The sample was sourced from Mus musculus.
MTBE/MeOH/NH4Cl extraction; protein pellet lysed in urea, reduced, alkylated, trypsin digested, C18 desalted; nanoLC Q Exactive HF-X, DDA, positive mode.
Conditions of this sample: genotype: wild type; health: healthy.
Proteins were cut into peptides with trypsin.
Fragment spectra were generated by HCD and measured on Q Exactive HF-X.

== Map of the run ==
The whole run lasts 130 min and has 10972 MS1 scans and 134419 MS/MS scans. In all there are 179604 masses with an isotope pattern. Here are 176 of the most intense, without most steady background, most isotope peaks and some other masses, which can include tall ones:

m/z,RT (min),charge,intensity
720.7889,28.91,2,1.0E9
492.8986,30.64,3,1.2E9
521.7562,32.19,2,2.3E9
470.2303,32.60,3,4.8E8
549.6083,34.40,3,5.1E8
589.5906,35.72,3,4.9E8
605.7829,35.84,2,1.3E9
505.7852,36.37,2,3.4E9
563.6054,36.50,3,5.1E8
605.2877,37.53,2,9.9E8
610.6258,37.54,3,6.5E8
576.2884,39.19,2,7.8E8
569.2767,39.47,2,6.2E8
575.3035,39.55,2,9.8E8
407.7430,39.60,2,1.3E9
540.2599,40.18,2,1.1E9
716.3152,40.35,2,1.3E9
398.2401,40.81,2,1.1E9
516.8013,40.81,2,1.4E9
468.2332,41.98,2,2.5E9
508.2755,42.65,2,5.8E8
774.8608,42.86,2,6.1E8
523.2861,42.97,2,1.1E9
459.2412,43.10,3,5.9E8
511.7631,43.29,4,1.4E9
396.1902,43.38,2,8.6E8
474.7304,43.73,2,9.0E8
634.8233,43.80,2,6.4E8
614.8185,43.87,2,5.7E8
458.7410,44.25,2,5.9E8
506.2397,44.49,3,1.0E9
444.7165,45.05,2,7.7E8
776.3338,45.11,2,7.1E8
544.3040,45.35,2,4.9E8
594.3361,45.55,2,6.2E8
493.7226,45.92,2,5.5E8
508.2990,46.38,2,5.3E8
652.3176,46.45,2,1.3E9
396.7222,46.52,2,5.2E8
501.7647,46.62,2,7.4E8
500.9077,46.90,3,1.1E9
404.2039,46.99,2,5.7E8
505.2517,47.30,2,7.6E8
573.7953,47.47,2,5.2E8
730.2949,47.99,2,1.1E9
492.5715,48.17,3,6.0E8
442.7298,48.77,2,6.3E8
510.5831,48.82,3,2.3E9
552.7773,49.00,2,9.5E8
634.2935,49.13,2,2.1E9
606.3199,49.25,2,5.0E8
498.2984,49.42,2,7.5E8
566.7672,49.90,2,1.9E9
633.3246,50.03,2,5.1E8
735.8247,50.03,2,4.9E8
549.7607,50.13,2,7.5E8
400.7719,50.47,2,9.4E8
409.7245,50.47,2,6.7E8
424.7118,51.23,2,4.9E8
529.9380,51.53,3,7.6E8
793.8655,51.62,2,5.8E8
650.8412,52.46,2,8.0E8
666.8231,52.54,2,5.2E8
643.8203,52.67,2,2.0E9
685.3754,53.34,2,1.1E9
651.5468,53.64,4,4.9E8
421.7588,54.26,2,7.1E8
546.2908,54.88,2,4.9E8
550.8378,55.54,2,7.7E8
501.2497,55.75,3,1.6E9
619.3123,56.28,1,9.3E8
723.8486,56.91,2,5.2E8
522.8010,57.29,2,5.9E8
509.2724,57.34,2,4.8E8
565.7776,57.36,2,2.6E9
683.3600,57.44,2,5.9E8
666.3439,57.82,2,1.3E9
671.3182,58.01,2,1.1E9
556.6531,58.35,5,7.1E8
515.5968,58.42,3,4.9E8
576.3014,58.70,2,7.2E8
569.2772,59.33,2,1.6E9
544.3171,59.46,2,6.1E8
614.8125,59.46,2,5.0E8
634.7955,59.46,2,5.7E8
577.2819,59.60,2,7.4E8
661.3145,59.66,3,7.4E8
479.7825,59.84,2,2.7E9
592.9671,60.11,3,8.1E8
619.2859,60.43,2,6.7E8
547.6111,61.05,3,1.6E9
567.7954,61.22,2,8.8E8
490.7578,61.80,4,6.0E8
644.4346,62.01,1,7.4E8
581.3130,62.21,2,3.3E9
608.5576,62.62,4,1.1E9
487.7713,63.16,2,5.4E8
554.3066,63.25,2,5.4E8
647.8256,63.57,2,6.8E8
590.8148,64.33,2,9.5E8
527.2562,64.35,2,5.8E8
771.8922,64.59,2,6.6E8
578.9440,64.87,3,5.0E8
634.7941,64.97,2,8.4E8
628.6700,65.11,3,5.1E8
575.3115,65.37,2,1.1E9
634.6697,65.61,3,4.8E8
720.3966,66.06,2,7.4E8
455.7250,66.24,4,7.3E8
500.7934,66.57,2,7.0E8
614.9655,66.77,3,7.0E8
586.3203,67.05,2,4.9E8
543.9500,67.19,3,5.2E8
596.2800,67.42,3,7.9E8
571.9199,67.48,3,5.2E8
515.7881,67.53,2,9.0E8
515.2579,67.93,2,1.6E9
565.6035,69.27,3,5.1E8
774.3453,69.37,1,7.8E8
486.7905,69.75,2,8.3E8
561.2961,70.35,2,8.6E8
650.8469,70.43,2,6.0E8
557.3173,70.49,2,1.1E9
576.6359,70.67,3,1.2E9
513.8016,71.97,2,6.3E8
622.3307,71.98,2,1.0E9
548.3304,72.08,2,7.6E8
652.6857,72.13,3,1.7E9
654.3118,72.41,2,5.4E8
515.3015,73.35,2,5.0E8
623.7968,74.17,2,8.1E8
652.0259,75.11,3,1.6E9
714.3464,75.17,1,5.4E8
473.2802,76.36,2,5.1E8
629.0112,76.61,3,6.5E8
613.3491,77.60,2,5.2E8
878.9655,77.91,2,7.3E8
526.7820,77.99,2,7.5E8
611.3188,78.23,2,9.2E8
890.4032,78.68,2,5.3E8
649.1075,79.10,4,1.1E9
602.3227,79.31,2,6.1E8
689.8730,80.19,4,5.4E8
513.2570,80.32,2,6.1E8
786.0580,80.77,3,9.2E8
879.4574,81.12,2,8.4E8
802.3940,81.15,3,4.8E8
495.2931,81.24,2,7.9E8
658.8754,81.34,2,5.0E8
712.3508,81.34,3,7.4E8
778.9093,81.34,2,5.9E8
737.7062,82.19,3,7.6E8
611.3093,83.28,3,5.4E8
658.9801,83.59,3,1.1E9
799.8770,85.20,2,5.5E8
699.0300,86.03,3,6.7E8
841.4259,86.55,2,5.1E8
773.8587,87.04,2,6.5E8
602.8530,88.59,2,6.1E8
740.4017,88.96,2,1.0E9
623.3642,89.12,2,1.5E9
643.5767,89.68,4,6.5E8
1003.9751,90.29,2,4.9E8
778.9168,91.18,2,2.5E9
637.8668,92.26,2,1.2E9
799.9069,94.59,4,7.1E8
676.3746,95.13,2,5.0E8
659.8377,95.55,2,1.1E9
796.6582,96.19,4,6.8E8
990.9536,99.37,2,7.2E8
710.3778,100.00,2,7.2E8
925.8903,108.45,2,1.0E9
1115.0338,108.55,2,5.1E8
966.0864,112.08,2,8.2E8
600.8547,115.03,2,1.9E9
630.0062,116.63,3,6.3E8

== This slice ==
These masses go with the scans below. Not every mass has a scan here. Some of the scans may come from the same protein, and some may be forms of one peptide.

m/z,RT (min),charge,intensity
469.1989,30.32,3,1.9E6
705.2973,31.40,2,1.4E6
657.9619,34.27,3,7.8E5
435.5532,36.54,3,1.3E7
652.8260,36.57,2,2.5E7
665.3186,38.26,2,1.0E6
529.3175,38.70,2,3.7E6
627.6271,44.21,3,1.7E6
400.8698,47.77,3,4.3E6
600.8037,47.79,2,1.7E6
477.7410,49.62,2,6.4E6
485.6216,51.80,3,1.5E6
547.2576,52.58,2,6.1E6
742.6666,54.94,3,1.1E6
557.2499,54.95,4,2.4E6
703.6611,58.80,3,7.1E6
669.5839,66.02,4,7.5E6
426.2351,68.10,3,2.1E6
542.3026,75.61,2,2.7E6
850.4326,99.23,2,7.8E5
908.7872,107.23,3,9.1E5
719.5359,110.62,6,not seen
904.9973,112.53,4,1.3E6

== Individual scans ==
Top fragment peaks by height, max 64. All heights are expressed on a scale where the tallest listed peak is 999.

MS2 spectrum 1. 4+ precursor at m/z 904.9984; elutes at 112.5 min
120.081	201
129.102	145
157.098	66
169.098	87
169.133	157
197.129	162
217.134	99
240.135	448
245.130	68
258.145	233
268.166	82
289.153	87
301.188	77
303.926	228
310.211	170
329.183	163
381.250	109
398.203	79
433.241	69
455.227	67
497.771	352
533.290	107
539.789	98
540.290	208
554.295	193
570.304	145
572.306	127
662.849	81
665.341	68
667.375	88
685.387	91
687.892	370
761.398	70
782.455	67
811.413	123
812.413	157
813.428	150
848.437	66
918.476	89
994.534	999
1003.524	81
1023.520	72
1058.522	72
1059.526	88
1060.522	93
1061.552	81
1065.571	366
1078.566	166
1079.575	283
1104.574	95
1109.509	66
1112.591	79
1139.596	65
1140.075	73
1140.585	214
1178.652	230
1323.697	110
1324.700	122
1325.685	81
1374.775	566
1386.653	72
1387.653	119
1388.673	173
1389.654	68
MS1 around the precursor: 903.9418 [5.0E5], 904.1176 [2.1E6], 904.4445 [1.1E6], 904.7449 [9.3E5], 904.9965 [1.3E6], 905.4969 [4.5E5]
Interpretation: GSLASGVLLQALDLRDPQFSATPVLAPDVIHAQSK at M+2
Assignment confidence: highly likely, 85%
Alternatives: none found
Matched peaks:
y4 433.241
y5 570.304
y7 782.455
y9 994.534
y9++ 497.771
y10 1065.571
y10++ 533.290
y11 1178.652
y13 1374.775
y13++ 687.892
b3 258.145
b4 329.183
b7 572.306
b8 685.387
y1-H2O 129.102
b3-H2O 240.135
b5-H2O 398.203
b6-H2O 455.227
b7-H2O 554.295
b8-H2O 667.375
b22-NH3++ 1112.591
a4 301.188
int(GV) 157.098
int(AP) 169.098
int(PV-CO) 169.133
int(PV) 197.129
int(PVL) 310.211
int(PVLA) 381.250
immonium F 120.081

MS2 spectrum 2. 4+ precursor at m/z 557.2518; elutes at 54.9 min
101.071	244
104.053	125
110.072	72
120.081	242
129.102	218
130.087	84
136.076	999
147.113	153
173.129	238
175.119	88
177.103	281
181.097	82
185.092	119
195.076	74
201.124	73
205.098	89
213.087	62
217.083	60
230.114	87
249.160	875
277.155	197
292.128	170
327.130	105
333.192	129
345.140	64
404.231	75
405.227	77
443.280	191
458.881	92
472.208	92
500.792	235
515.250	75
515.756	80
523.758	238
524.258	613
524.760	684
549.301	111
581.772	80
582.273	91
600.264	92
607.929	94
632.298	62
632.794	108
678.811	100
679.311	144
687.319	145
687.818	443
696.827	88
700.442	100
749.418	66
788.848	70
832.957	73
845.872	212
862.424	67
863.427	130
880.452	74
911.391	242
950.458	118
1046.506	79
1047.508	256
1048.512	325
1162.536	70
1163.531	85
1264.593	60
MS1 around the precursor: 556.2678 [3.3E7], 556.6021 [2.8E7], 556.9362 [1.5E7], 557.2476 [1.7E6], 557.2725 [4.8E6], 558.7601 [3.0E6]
Interpretation: GFTVMNENERYDAVQHC(+57.02)R
Assignment confidence: highly likely, 90%
Alternatives: none found
Matched peaks:
y1 175.119
y3 472.208
y4 600.264
y12++ 788.848
y13++ 845.872
y14++ 911.391
y14+++ 607.929
b2 205.098
a2 177.103
immonium Q 101.071
immonium M 104.053
immonium H 110.072
immonium F 120.081
immonium Y 136.076

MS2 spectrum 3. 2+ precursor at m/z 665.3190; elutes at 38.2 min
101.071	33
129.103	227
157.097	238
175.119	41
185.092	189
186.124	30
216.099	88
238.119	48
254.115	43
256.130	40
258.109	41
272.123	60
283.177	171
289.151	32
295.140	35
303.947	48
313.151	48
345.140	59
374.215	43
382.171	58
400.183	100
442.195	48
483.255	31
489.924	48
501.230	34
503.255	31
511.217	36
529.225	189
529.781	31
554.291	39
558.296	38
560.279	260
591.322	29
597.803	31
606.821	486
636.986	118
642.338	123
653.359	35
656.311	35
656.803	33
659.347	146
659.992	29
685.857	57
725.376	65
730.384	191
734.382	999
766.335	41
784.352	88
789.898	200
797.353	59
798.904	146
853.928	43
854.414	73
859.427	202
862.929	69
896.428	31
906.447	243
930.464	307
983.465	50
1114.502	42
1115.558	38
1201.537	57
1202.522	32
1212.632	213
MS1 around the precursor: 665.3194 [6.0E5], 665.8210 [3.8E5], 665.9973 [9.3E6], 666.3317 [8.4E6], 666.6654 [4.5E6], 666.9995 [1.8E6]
Interpretation: KSMSVYC(+57.02)TPTR
Assignment confidence: highly likely, 90%
Alternatives: none found
Matched peaks:
y1 175.119
y6 797.353
y7 896.428
y8 983.465
y9 1114.502
y10 1201.537
parent-H2O++ 656.311
parent-NH3++ 656.803
Probably mixed in: SPSQEPSAPGKAEAVGEQAR (3+, m/z 666.00): b2 185.092, b3 272.123, y3 374.215, b4 400.183, y4 503.255, b5 529.225, y5 560.279, y6 659.347, y7 730.384, b8 784.352, y8 859.427, y9 930.464, y12 1212.632

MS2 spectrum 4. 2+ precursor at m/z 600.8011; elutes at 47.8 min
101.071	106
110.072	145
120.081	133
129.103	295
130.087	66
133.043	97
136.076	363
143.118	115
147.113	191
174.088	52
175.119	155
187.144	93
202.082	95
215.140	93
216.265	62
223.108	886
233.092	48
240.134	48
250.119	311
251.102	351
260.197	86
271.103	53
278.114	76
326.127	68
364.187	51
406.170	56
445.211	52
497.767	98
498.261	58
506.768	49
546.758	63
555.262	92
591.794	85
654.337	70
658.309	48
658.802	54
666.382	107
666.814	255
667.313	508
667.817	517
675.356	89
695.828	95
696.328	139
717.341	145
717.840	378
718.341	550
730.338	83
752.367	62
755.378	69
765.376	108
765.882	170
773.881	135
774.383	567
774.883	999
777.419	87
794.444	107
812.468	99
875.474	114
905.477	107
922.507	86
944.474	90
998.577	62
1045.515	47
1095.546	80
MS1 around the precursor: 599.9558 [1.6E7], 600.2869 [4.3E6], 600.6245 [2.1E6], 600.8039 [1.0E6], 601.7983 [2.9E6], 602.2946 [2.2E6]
Interpretation: MGHTVTVWNR
Assignment confidence: highly likely, 90%
Alternatives: none found
Matched peaks:
y1 175.119
y5 675.356
y7 875.474
y8++ 506.768
b3 326.127
y8-H2O++ 497.767
y8-NH3++ 498.261
parent-H2O++ 591.794
immonium H 110.072

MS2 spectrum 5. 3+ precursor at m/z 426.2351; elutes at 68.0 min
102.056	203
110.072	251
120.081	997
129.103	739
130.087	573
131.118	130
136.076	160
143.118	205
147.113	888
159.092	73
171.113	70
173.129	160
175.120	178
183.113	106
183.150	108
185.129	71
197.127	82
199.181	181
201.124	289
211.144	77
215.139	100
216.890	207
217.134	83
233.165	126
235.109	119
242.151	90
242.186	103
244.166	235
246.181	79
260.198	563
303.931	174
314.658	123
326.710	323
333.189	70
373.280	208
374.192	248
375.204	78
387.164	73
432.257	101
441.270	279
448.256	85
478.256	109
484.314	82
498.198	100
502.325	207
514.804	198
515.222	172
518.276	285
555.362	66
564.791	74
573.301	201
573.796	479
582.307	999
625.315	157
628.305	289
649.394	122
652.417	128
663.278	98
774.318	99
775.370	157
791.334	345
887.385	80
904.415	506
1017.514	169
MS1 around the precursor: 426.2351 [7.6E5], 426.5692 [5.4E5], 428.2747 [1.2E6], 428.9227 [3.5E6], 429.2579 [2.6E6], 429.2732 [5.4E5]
Interpretation: LQRDDFEILK
Assignment confidence: almost certain, 99%
Alternatives: none found
Matched peaks:
y1 147.113
y2 260.198
y3 373.280
y4 502.325
y5 649.394
y8++ 518.276
y9++ 582.307
b2 242.151
b5 628.305
b5++ 314.658
b6 775.370
b7 904.415
b8 1017.514
y1-H2O 129.103
y1-NH3 130.087
y2-H2O 242.186
y4-H2O 484.314
y9-H2O++ 573.301
y9-NH3++ 573.796
b7-NH3 887.385
int(RDD) 387.164
int(QRDD) 515.222
immonium E 102.056
immonium F 120.081

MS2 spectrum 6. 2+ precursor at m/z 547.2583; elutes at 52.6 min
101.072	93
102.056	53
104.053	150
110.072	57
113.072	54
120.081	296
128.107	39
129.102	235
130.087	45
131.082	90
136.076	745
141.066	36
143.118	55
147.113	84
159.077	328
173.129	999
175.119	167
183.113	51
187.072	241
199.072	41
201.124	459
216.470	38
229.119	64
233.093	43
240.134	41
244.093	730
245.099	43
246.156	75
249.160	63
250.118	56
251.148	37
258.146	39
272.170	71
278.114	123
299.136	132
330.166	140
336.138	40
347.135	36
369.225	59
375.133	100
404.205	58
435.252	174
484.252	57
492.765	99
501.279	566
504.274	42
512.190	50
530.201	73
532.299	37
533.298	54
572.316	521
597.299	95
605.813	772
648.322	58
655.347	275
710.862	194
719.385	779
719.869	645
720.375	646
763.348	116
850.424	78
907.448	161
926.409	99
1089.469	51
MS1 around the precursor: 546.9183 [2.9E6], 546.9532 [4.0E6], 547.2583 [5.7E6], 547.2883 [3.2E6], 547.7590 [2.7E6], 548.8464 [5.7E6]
Interpretation: DAGMFAPTQR
Assignment confidence: almost certain, 99%
Alternatives: none found
Matched peaks:
y1 175.119
y4 501.279
y5 572.316
y6 719.385
y7 850.424
y8 907.448
b2 187.072
b3 244.093
b4 375.133
y4-NH3 484.252
a2 159.077
int(GMF) 336.138
immonium Q 101.072
immonium M 104.053
immonium F 120.081
Probably mixed in: TGLYNYYDDEKEK (3+, m/z 546.58): y1 147.113, y5 648.322, y6 763.348, y7 926.409, y8 1089.469

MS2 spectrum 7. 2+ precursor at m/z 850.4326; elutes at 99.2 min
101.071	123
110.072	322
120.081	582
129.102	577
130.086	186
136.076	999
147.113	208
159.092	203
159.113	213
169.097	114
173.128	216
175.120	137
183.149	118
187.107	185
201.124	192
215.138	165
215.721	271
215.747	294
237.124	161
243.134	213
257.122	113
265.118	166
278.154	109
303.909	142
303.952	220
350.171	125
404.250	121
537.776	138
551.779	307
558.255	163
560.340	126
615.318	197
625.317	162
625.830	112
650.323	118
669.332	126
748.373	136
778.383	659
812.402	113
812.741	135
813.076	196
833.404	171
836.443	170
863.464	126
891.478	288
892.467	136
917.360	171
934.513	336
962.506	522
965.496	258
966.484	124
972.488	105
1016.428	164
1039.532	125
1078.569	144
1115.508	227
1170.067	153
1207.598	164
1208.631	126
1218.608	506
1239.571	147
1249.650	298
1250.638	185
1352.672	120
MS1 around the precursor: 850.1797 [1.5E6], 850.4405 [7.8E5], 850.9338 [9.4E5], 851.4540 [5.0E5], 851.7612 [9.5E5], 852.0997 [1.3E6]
Interpretation: SVYTPLELQYLDMK
Assignment confidence: almost certain, 99%
Alternatives: none found
Matched peaks:
y1 147.113
y2 278.154
y5 669.332
y10 1249.650
y10++ 625.317
b2 187.107
b3 350.171
y1-H2O 129.102
y1-NH3 130.086
y7-H2O 892.467
y12-H2O++ 748.373
b2-H2O 169.097
a2 159.113
immonium Q 101.071
immonium Y 136.076

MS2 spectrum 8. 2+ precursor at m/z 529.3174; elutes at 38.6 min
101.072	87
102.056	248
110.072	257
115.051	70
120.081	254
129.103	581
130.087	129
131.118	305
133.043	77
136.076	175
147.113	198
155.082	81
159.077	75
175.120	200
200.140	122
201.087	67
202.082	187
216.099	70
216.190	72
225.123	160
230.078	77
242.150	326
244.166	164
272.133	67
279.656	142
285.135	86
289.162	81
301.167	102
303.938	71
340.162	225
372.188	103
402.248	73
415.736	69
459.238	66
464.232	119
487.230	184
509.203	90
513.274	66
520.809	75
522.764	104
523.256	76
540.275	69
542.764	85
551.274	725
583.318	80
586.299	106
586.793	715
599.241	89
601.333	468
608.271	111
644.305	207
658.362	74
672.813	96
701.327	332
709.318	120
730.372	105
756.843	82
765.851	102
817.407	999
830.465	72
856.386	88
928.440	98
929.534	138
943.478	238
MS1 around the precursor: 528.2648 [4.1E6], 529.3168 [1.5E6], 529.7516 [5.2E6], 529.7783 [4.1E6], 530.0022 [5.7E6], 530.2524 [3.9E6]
Interpretation: KSSSLTLPPK
Assignment confidence: about even, 60%
Alternatives: none found
Matched peaks:
y1 147.113
y2 244.166
y9 929.534
y1-H2O 129.103
y1-NH3 130.087
b4-H2O 372.188
parent-NH3++ 520.809
Probably mixed in: NSFTVDC(+57.02)SK (2+, m/z 529.24): b2 202.082, y4 509.203, y5 608.271, y6 709.318, y7 856.386

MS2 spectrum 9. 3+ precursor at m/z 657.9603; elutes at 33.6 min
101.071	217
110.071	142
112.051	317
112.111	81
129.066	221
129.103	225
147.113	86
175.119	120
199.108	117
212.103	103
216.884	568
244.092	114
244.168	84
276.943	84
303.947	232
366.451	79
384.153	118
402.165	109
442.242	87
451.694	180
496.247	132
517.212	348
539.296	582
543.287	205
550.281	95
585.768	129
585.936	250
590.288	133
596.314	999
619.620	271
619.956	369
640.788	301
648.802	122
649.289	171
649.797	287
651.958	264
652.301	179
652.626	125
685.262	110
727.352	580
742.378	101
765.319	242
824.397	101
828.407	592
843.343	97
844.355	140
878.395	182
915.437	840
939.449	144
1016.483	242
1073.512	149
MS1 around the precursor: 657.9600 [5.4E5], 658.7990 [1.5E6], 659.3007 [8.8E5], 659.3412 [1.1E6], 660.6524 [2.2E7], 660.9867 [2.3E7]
Interpretation: DTPPRKEDMHLDDC(+57.02)SR
Assignment confidence: highly likely, 90%
Alternatives: none found
Matched peaks:
y1 175.119
y6 765.319
y7++ 451.694
y8++ 517.212
y14++ 878.395
y14+++ 585.936
y15+++ 619.620
b8 939.449
b11-NH3++ 652.301
parent-H2O+++ 651.958
immonium H 110.071
y15+++ isotope 619.956
Probably mixed in: GADGTSTM(+15.99)GPPGPR (2+, m/z 658.80): b2 129.066, b3 244.092, b5 402.165, y7 727.352, y8 828.407, y9 915.437, y10 1016.483

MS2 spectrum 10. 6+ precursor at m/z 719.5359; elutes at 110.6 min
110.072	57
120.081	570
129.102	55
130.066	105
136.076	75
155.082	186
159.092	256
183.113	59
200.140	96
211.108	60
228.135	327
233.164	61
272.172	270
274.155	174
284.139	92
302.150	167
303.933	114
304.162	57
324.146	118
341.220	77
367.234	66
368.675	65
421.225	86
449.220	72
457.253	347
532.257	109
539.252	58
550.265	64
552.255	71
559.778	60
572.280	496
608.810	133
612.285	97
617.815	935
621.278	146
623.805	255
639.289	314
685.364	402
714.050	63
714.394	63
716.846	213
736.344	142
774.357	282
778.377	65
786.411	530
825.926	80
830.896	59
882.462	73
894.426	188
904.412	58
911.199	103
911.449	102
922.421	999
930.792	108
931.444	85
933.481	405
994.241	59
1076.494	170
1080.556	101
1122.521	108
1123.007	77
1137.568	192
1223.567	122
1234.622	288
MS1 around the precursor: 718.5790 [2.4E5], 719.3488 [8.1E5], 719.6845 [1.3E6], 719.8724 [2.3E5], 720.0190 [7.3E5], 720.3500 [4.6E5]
Interpretation: LNLAFIANLFNKYPALHKPENQDIDWGALEGETREER
Assignment confidence: highly likely, 90%
Alternatives: none found
Matched peaks:
y2 304.162
y9++ 559.778
y11++ 623.805
y12++ 716.846
y13++ 774.357
y14++ 830.896
y19++ 1122.521
y24+++ 930.792
b2 228.135
b3 341.220
y4-NH3 572.280
b2-NH3 211.108
a2 200.140
immonium H 110.072
immonium F 120.081
immonium Y 136.076
immonium W 159.092

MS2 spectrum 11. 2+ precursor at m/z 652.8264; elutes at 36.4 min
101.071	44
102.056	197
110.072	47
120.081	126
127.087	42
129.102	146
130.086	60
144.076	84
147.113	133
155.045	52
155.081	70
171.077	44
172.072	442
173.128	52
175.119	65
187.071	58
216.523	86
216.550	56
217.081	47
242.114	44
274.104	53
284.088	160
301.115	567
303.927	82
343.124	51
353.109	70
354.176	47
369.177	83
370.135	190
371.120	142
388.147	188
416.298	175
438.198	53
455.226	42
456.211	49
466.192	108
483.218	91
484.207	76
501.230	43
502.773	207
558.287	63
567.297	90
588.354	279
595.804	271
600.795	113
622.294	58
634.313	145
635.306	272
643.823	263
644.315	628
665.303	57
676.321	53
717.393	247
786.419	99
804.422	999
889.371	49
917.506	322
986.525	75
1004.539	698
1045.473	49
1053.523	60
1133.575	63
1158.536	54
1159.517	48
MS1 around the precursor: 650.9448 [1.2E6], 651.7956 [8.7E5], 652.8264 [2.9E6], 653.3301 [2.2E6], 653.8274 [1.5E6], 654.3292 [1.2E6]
Interpretation: NGESLSEGDRLK
Assignment confidence: almost certain, 99%
Alternatives: none found
Matched peaks:
y1 147.113
y3 416.298
y5 588.354
y6 717.393
y7 804.422
y8 917.506
y9 1004.539
y9++ 502.773
y10 1133.575
y10++ 567.297
y11++ 595.804
b2 172.072
b3 301.115
b4 388.147
b5 501.230
b11 1158.536
y1-H2O 129.102
y1-NH3 130.086
y7-H2O 786.419
y9-H2O 986.525
y10-H2O++ 558.287
b2-NH3 155.045
b3-NH3 284.088
b4-H2O 370.135
b4-NH3 371.120
b5-H2O 483.218
b5-NH3 484.207
a2 144.076
parent-H2O++ 643.823
parent-NH3++ 644.315
int(GE) 187.071
int(ES) 217.081
int(GES) 274.104
immonium E 102.056

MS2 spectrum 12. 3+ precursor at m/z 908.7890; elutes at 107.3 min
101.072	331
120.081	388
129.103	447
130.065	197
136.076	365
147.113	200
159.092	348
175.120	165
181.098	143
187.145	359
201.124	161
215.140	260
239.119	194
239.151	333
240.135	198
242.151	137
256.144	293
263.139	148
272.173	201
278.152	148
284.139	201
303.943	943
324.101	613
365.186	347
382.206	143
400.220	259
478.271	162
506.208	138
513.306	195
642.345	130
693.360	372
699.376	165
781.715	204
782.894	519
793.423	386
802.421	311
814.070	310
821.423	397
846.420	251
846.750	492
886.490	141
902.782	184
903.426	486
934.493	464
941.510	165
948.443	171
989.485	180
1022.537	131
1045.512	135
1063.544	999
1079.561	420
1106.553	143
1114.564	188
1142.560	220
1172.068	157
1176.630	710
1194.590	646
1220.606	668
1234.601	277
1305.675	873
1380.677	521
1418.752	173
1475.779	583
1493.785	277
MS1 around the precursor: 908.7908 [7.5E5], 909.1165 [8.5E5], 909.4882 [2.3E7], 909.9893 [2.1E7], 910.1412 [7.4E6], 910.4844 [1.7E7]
Interpretation: unknown
Part of the spectrum fits: TLQGLEIELQSQLSMK (2+, m/z 909.49): y1 147.113, b2 215.140, y2 278.152, y3 365.186, b4 400.220, y4 478.271, b5 513.306, b6 642.345, y6 693.360, y7 821.423, y9 1063.544, y10 1176.630, y11 1305.675, y12 1418.752, y13 1475.779

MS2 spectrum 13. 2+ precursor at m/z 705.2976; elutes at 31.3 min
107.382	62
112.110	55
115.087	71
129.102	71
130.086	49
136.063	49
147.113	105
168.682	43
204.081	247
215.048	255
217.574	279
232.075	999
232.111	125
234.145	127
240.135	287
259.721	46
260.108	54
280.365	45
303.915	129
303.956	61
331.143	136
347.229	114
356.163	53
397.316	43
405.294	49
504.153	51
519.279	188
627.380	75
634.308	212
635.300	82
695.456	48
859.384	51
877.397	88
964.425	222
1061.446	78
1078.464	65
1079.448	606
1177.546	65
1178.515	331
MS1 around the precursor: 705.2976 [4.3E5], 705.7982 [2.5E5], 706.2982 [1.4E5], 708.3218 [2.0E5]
Interpretation: AC(+57.02)VDSNEN(+0.98)GDLSK
Assignment confidence: almost certain, 98%
Alternatives: none found
Matched peaks:
y1 147.113
y2 234.145
y3 347.229
y5 519.279
y6 634.308
y8 877.397
y9 964.425
y10 1079.448
y11 1178.515
b2 232.075
b3 331.143
y1-H2O 129.102
y1-NH3 130.086
y8-H2O 859.384
y10-H2O 1061.446
a2 204.081
int(C(+57.02)V-CO) 232.111
int(C(+57.02)V) 260.108

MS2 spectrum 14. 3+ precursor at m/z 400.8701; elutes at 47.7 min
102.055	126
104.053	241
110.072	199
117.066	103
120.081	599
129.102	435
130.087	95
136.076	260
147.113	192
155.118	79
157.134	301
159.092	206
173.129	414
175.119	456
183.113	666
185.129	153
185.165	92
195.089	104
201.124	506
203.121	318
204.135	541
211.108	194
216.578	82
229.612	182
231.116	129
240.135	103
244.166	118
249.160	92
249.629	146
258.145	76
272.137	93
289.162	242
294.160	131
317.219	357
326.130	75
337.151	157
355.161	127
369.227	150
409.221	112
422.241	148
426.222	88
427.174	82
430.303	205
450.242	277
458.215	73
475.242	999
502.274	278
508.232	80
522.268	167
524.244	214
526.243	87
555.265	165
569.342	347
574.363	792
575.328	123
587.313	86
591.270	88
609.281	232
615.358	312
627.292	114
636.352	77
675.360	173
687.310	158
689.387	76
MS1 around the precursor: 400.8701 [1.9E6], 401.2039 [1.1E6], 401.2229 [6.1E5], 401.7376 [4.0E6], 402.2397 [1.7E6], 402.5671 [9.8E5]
The same neutral mass as scan 4, in a different charge state and at about the same time. Recurring here: that scan's b3, y1 and y5.
Interpretation: MGHTVTVWNR
Assignment confidence: almost certain, 99%
Alternatives: none found
Matched peaks:
y1 175.119
y2 289.162
y3 475.242
y5 675.360
b3 326.130
b4 427.174
b5 526.243
b6 627.292
y2-NH3 272.137
y3-NH3 458.215
y3-NH3++ 229.612
b5-H2O 508.232
b6-H2O 609.281
immonium M 104.053
immonium H 110.072
immonium W 159.092

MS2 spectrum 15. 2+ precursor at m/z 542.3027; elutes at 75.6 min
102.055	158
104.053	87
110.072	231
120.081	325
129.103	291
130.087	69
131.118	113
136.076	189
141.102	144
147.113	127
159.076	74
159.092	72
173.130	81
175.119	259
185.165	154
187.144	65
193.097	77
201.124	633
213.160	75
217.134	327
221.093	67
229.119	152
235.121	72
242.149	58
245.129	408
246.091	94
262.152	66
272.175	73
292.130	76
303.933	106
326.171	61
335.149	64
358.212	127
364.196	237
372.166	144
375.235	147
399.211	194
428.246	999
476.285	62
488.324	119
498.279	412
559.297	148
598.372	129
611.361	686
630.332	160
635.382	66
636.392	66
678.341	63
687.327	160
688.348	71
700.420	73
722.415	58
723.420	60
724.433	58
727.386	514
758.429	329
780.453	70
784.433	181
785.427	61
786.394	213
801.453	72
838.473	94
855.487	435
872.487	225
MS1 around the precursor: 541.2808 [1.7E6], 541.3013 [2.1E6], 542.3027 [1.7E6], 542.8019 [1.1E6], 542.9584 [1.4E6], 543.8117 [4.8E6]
Interpretation: DLPFIVSHR
Assignment confidence: almost certain, 99%
Alternatives: none found
Matched peaks:
y1 175.119
y3 399.211
y4 498.279
y5 611.361
y6 758.429
y7 855.487
y7++ 428.246
b2 229.119
b3 326.171
a2 201.124
int(IV-CO) 185.165
int(IV) 213.160
int(PF-CO) 217.134
int(PF) 245.129
int(LPF) 358.212
immonium H 110.072
immonium F 120.081
Probably mixed in: SFHPFAVLPAQQQR (3+, m/z 542.62): b3 372.166, y4 559.297, y5 630.332, b6 687.327, y6 727.386, b7 786.394

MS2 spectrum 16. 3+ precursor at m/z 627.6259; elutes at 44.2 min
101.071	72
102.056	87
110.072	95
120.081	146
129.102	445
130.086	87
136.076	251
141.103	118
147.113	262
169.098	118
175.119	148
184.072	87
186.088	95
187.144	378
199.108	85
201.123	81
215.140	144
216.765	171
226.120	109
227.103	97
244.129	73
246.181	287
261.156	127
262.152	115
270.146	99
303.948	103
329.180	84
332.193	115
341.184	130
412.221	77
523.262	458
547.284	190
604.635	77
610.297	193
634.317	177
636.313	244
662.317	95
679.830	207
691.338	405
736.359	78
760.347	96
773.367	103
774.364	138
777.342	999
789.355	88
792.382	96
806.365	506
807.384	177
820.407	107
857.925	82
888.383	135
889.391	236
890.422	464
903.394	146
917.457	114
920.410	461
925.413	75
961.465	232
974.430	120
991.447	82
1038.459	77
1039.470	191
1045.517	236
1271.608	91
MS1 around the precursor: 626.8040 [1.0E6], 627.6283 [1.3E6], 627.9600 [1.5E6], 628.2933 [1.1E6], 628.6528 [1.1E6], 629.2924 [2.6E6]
Interpretation: KQEEFDIANN(+0.98)GSSQANK
Assignment confidence: almost certain, 99%
Alternatives: none found
Matched peaks:
y1 147.113
y2 261.156
y3 332.193
y5 547.284
y6 634.317
y7 691.338
y8 806.365
y9 920.410
y10 991.447
b5 662.317
b6 777.342
b7 890.422
b8 961.465
y1-H2O 129.102
y1-NH3 130.086
y2-NH3 244.129
b2-H2O++ 120.081
int(AN) 186.088
immonium Q 101.071
immonium E 102.056

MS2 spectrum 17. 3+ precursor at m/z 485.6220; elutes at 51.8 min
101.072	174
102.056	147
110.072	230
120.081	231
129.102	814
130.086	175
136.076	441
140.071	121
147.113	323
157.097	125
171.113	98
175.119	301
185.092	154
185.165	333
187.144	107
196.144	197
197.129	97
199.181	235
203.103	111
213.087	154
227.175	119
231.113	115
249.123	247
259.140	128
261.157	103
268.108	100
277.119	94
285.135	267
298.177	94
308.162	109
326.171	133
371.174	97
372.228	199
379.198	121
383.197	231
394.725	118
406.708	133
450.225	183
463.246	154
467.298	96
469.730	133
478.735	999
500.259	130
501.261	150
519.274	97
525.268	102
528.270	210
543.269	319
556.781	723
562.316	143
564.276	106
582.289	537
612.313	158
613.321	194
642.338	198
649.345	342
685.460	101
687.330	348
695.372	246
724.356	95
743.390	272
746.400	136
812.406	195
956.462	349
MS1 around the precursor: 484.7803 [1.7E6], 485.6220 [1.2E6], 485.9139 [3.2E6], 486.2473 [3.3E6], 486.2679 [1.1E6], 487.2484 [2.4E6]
Interpretation: RAEWVQTVPLKK
Assignment confidence: highly likely, 90%
Alternatives: none found
Matched peaks:
y1 147.113
y6 685.460
b4 543.269
b5 642.338
y1-H2O 129.102
y1-NH3 130.086
immonium Q 101.072
immonium E 102.056
Probably mixed in: ETIGVGSYSVC(+57.02)KR (3+, m/z 485.91): y1 175.119, y3 463.246, y4 562.316, y5 649.345, y6 812.406, y8 956.462

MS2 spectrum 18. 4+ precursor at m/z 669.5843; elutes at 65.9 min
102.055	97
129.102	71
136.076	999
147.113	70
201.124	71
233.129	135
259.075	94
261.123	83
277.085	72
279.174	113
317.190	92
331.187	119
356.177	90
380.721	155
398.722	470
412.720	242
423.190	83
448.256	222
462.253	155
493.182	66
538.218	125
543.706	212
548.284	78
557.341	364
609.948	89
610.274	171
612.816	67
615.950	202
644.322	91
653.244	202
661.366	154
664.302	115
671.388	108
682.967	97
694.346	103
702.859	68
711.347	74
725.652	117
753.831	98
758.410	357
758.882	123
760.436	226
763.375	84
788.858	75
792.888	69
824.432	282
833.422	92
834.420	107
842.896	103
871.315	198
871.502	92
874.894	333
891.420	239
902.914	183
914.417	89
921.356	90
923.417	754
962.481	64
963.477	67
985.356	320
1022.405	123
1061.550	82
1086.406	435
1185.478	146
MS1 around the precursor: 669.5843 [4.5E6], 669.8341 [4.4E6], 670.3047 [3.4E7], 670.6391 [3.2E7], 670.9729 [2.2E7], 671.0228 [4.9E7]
Interpretation: IDPIKREDAGEYQC(+57.02)EISNPVSVR
Assignment confidence: highly likely, 90%
Alternatives: none found
Matched peaks:
y5 557.341
y5++ 279.174
y6 671.388
y7 758.410
y8 871.502
b11++ 612.816
b12++ 694.346
b15++ 902.914
a2 201.124
immonium E 102.055
immonium Y 136.076

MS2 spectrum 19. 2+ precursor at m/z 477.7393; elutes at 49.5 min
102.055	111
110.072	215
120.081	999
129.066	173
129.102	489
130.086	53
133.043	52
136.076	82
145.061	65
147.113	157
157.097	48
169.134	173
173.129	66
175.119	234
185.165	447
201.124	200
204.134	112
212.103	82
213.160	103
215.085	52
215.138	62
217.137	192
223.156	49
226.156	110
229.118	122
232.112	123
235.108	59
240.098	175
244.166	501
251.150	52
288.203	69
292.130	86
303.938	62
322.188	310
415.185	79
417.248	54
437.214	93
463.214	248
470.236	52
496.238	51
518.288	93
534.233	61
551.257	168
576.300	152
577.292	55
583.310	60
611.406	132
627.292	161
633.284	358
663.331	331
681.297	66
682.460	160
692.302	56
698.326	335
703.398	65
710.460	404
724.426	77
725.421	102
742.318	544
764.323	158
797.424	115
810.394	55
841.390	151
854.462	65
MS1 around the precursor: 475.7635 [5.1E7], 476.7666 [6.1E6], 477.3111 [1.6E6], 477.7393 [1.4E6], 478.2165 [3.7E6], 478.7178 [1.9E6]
Interpretation: KELM(+15.99)DFR
Assignment confidence: about even, 55%
Alternatives: LVMMFEGK (less likely, 5%)
Another sequence also explains some of the peaks.
Matched peaks for the leading candidate:
y1 175.119
y2 322.188
y3 437.214
b5 633.284
immonium E 102.055
immonium F 120.081

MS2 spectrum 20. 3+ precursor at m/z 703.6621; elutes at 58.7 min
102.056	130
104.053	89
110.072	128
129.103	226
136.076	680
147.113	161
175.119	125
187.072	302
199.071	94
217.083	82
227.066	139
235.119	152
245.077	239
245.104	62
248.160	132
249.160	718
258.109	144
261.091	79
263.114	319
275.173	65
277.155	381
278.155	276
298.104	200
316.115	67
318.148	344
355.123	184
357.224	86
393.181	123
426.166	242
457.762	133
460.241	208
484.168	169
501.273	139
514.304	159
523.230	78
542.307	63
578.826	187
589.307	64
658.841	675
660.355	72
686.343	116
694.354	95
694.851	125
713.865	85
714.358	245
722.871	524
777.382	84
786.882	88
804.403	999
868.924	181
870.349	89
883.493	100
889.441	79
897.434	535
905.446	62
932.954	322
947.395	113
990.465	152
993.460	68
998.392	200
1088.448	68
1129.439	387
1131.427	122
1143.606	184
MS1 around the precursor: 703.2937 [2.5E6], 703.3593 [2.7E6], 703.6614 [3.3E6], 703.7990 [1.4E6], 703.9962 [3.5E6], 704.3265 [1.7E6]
Interpretation: EDAGEYQC(+57.02)EISNPVSVRR
Assignment confidence: almost certain, 99%
Alternatives: none found
Matched peaks:
y1 175.119
y6++ 357.224
y8++ 457.762
y9++ 514.304
y10++ 578.826
y11++ 658.841
y12++ 722.871
y13++ 804.403
y14++ 868.924
y15++ 897.434
y16++ 932.954
y17++ 990.465
b2 245.077
b3 316.115
y12-H2O++ 713.865
y12-NH3++ 714.358
b2-H2O 227.066
b3-H2O 298.104
b4-H2O 355.123
b5-H2O 484.168
a1 102.056
a2 217.083
int(DA) 187.072
int(AGE) 258.109
immonium Y 136.076

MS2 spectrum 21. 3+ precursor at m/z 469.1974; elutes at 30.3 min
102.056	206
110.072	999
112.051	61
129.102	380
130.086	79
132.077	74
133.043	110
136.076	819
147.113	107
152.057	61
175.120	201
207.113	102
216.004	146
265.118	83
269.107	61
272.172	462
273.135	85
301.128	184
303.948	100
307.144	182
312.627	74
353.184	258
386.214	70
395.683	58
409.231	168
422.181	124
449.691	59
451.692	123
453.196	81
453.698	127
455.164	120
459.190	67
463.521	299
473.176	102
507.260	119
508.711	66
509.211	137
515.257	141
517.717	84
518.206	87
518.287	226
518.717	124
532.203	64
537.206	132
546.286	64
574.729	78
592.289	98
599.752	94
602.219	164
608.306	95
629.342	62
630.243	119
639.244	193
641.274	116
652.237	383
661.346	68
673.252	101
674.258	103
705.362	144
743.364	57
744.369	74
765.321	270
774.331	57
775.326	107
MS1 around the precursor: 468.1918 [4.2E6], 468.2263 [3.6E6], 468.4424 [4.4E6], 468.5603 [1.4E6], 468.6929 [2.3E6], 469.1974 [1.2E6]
Relative to scan 9, the neutral mass is about 566.29 Da lighter. The peaks in common include that scan's y1, y6 and y7++.
Interpretation: KEDMHLDDC(+57.02)SR
Assignment confidence: highly likely, 90%
Alternatives: none found
Matched peaks:
y1 175.120
y3 422.181
y4 537.206
y4++ 269.107
y5 652.237
y6 765.321
y7++ 451.692
y9++ 574.729
y10++ 639.244
b5 641.274
y10-H2O++ 630.243
b5-NH3++ 312.627
parent-NH3+++ 463.521
immonium E 102.056
immonium H 110.072
immonium C(cam) 133.043

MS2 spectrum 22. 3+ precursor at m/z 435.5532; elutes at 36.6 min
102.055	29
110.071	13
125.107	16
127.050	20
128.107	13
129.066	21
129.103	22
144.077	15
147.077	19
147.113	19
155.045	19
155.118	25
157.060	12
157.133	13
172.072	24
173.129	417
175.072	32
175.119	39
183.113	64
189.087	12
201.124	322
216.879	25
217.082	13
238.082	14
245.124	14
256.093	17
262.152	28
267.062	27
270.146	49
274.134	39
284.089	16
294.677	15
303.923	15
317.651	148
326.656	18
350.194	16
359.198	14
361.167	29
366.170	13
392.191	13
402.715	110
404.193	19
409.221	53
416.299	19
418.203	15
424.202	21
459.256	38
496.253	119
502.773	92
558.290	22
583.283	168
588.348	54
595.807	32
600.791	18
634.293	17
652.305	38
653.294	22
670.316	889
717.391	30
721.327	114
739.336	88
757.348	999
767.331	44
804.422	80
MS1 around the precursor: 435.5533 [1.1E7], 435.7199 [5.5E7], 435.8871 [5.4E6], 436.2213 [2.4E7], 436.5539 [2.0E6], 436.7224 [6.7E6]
Same neutral mass as scan 11, at another charge and at about the same time. Shared peaks include that scan's b2, y1, y3, y5, y6, y7, y9++ and y11++.
Interpretation: NGESLSEGDRLK
Assignment confidence: highly likely, 90%
Alternatives: none found
Matched peaks:
y1 147.113
y3 416.299
y5 588.348
y5++ 294.677
y6 717.391
y6++ 359.198
y7 804.422
y7++ 402.715
y8++ 459.256
y9++ 502.773
y11++ 595.807
b2 172.072
y1-H2O 129.103
y6-H2O++ 350.194
y10-H2O++ 558.290
b2-NH3 155.045
b3-NH3 284.089
a2 144.077
immonium E 102.055

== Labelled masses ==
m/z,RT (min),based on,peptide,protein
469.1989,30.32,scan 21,KEDMHLDDC(+57.02)SR,Atp2a3
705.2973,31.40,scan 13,AC(+57.02)VDSNEN(+0.98)GDLSK,Tpp2
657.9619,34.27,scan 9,DTPPRKEDMHLDDC(+57.02)SR,Atp2a3
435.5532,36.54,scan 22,NGESLSEGDRLK,Ceacam1 (or a close relative)
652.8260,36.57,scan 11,NGESLSEGDRLK,Ceacam1 (or a close relative)
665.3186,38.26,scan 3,KSMSVYC(+57.02)TPTR,Atp2a3
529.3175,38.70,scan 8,KSSSLTLPPK (uncertain),"Tpp2, if the peptide is right"
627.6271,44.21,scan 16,KQEEFDIANN(+0.98)GSSQANK,Tpp2
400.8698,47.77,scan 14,MGHTVTVWNR,Glyr1
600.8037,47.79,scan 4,MGHTVTVWNR,Glyr1
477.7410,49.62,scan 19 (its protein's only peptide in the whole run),KELM(+15.99)DFR (uncertain),"Igfn1, if the peptide is right (rests on one peptide)"
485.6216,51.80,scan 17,RAEWVQTVPLKK,Cdc42bpg
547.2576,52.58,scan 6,DAGMFAPTQR,Pcyt1a
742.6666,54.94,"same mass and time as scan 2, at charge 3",GFTVMNENERYDAVQHC(+57.02)R,Pcyt1a
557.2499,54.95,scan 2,GFTVMNENERYDAVQHC(+57.02)R,Pcyt1a
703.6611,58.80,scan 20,EDAGEYQC(+57.02)EISNPVSVRR,Ceacam1
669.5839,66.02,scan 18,IDPIKREDAGEYQC(+57.02)EISNPVSVR,Ceacam1
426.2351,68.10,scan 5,LQRDDFEILK,Cdc42bpg (or a close relative)
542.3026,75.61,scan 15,DLPFIVSHR,Tpp2
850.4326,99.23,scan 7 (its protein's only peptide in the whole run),SVYTPLELQYLDMK,Msh3 (rests on one peptide)
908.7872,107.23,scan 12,unknown,-
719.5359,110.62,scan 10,LNLAFIANLFNKYPALHKPENQDIDWGALEGETREER,Lcp1
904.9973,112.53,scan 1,GSLASGVLLQALDLRDPQFSATPVLAPDVIHAQSK at M+2,Cdc42bpg

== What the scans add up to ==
- Scans 1, 5 and 17: 3 peptides of Serine/threonine-protein kinase MRCK gamma (Cdc42bpg, Q80UW5). These scans cover residues 66-75, 987-1021 and 1343-1354 of its 1551 residues. 1 of the peptides could also come from a close relative.
- Scans 2 and 6: 2 peptides of Choline-phosphate cytidylyltransferase A (Pcyt1a, P49586). These scans cover residues 123-140 and 187-196 of its 367 residues.
- Scans 3, 9 and 21: 3 peptides of Sarcoplasmic/endoplasmic reticulum calcium ATPase 3 (Atp2a3, Q64518). These scans cover residues 492-502 and 568-583 of its 999 residues.
- Scans 11, 18, 20 and 22: 3 peptides of Cell adhesion molecule CEACAM1 (Ceacam1, P31809). These scans cover residues 183-194 and 381-404 of its 521 residues. 1 of the peptides could also come from a close relative.
- Scans 13, 15 and 16: 3 peptides of Tripeptidyl-peptidase 2 (Tpp2, Q64514). These scans cover residues 152-168, 208-220 and 905-913 of its 1262 residues. Scan 8 may belong here too.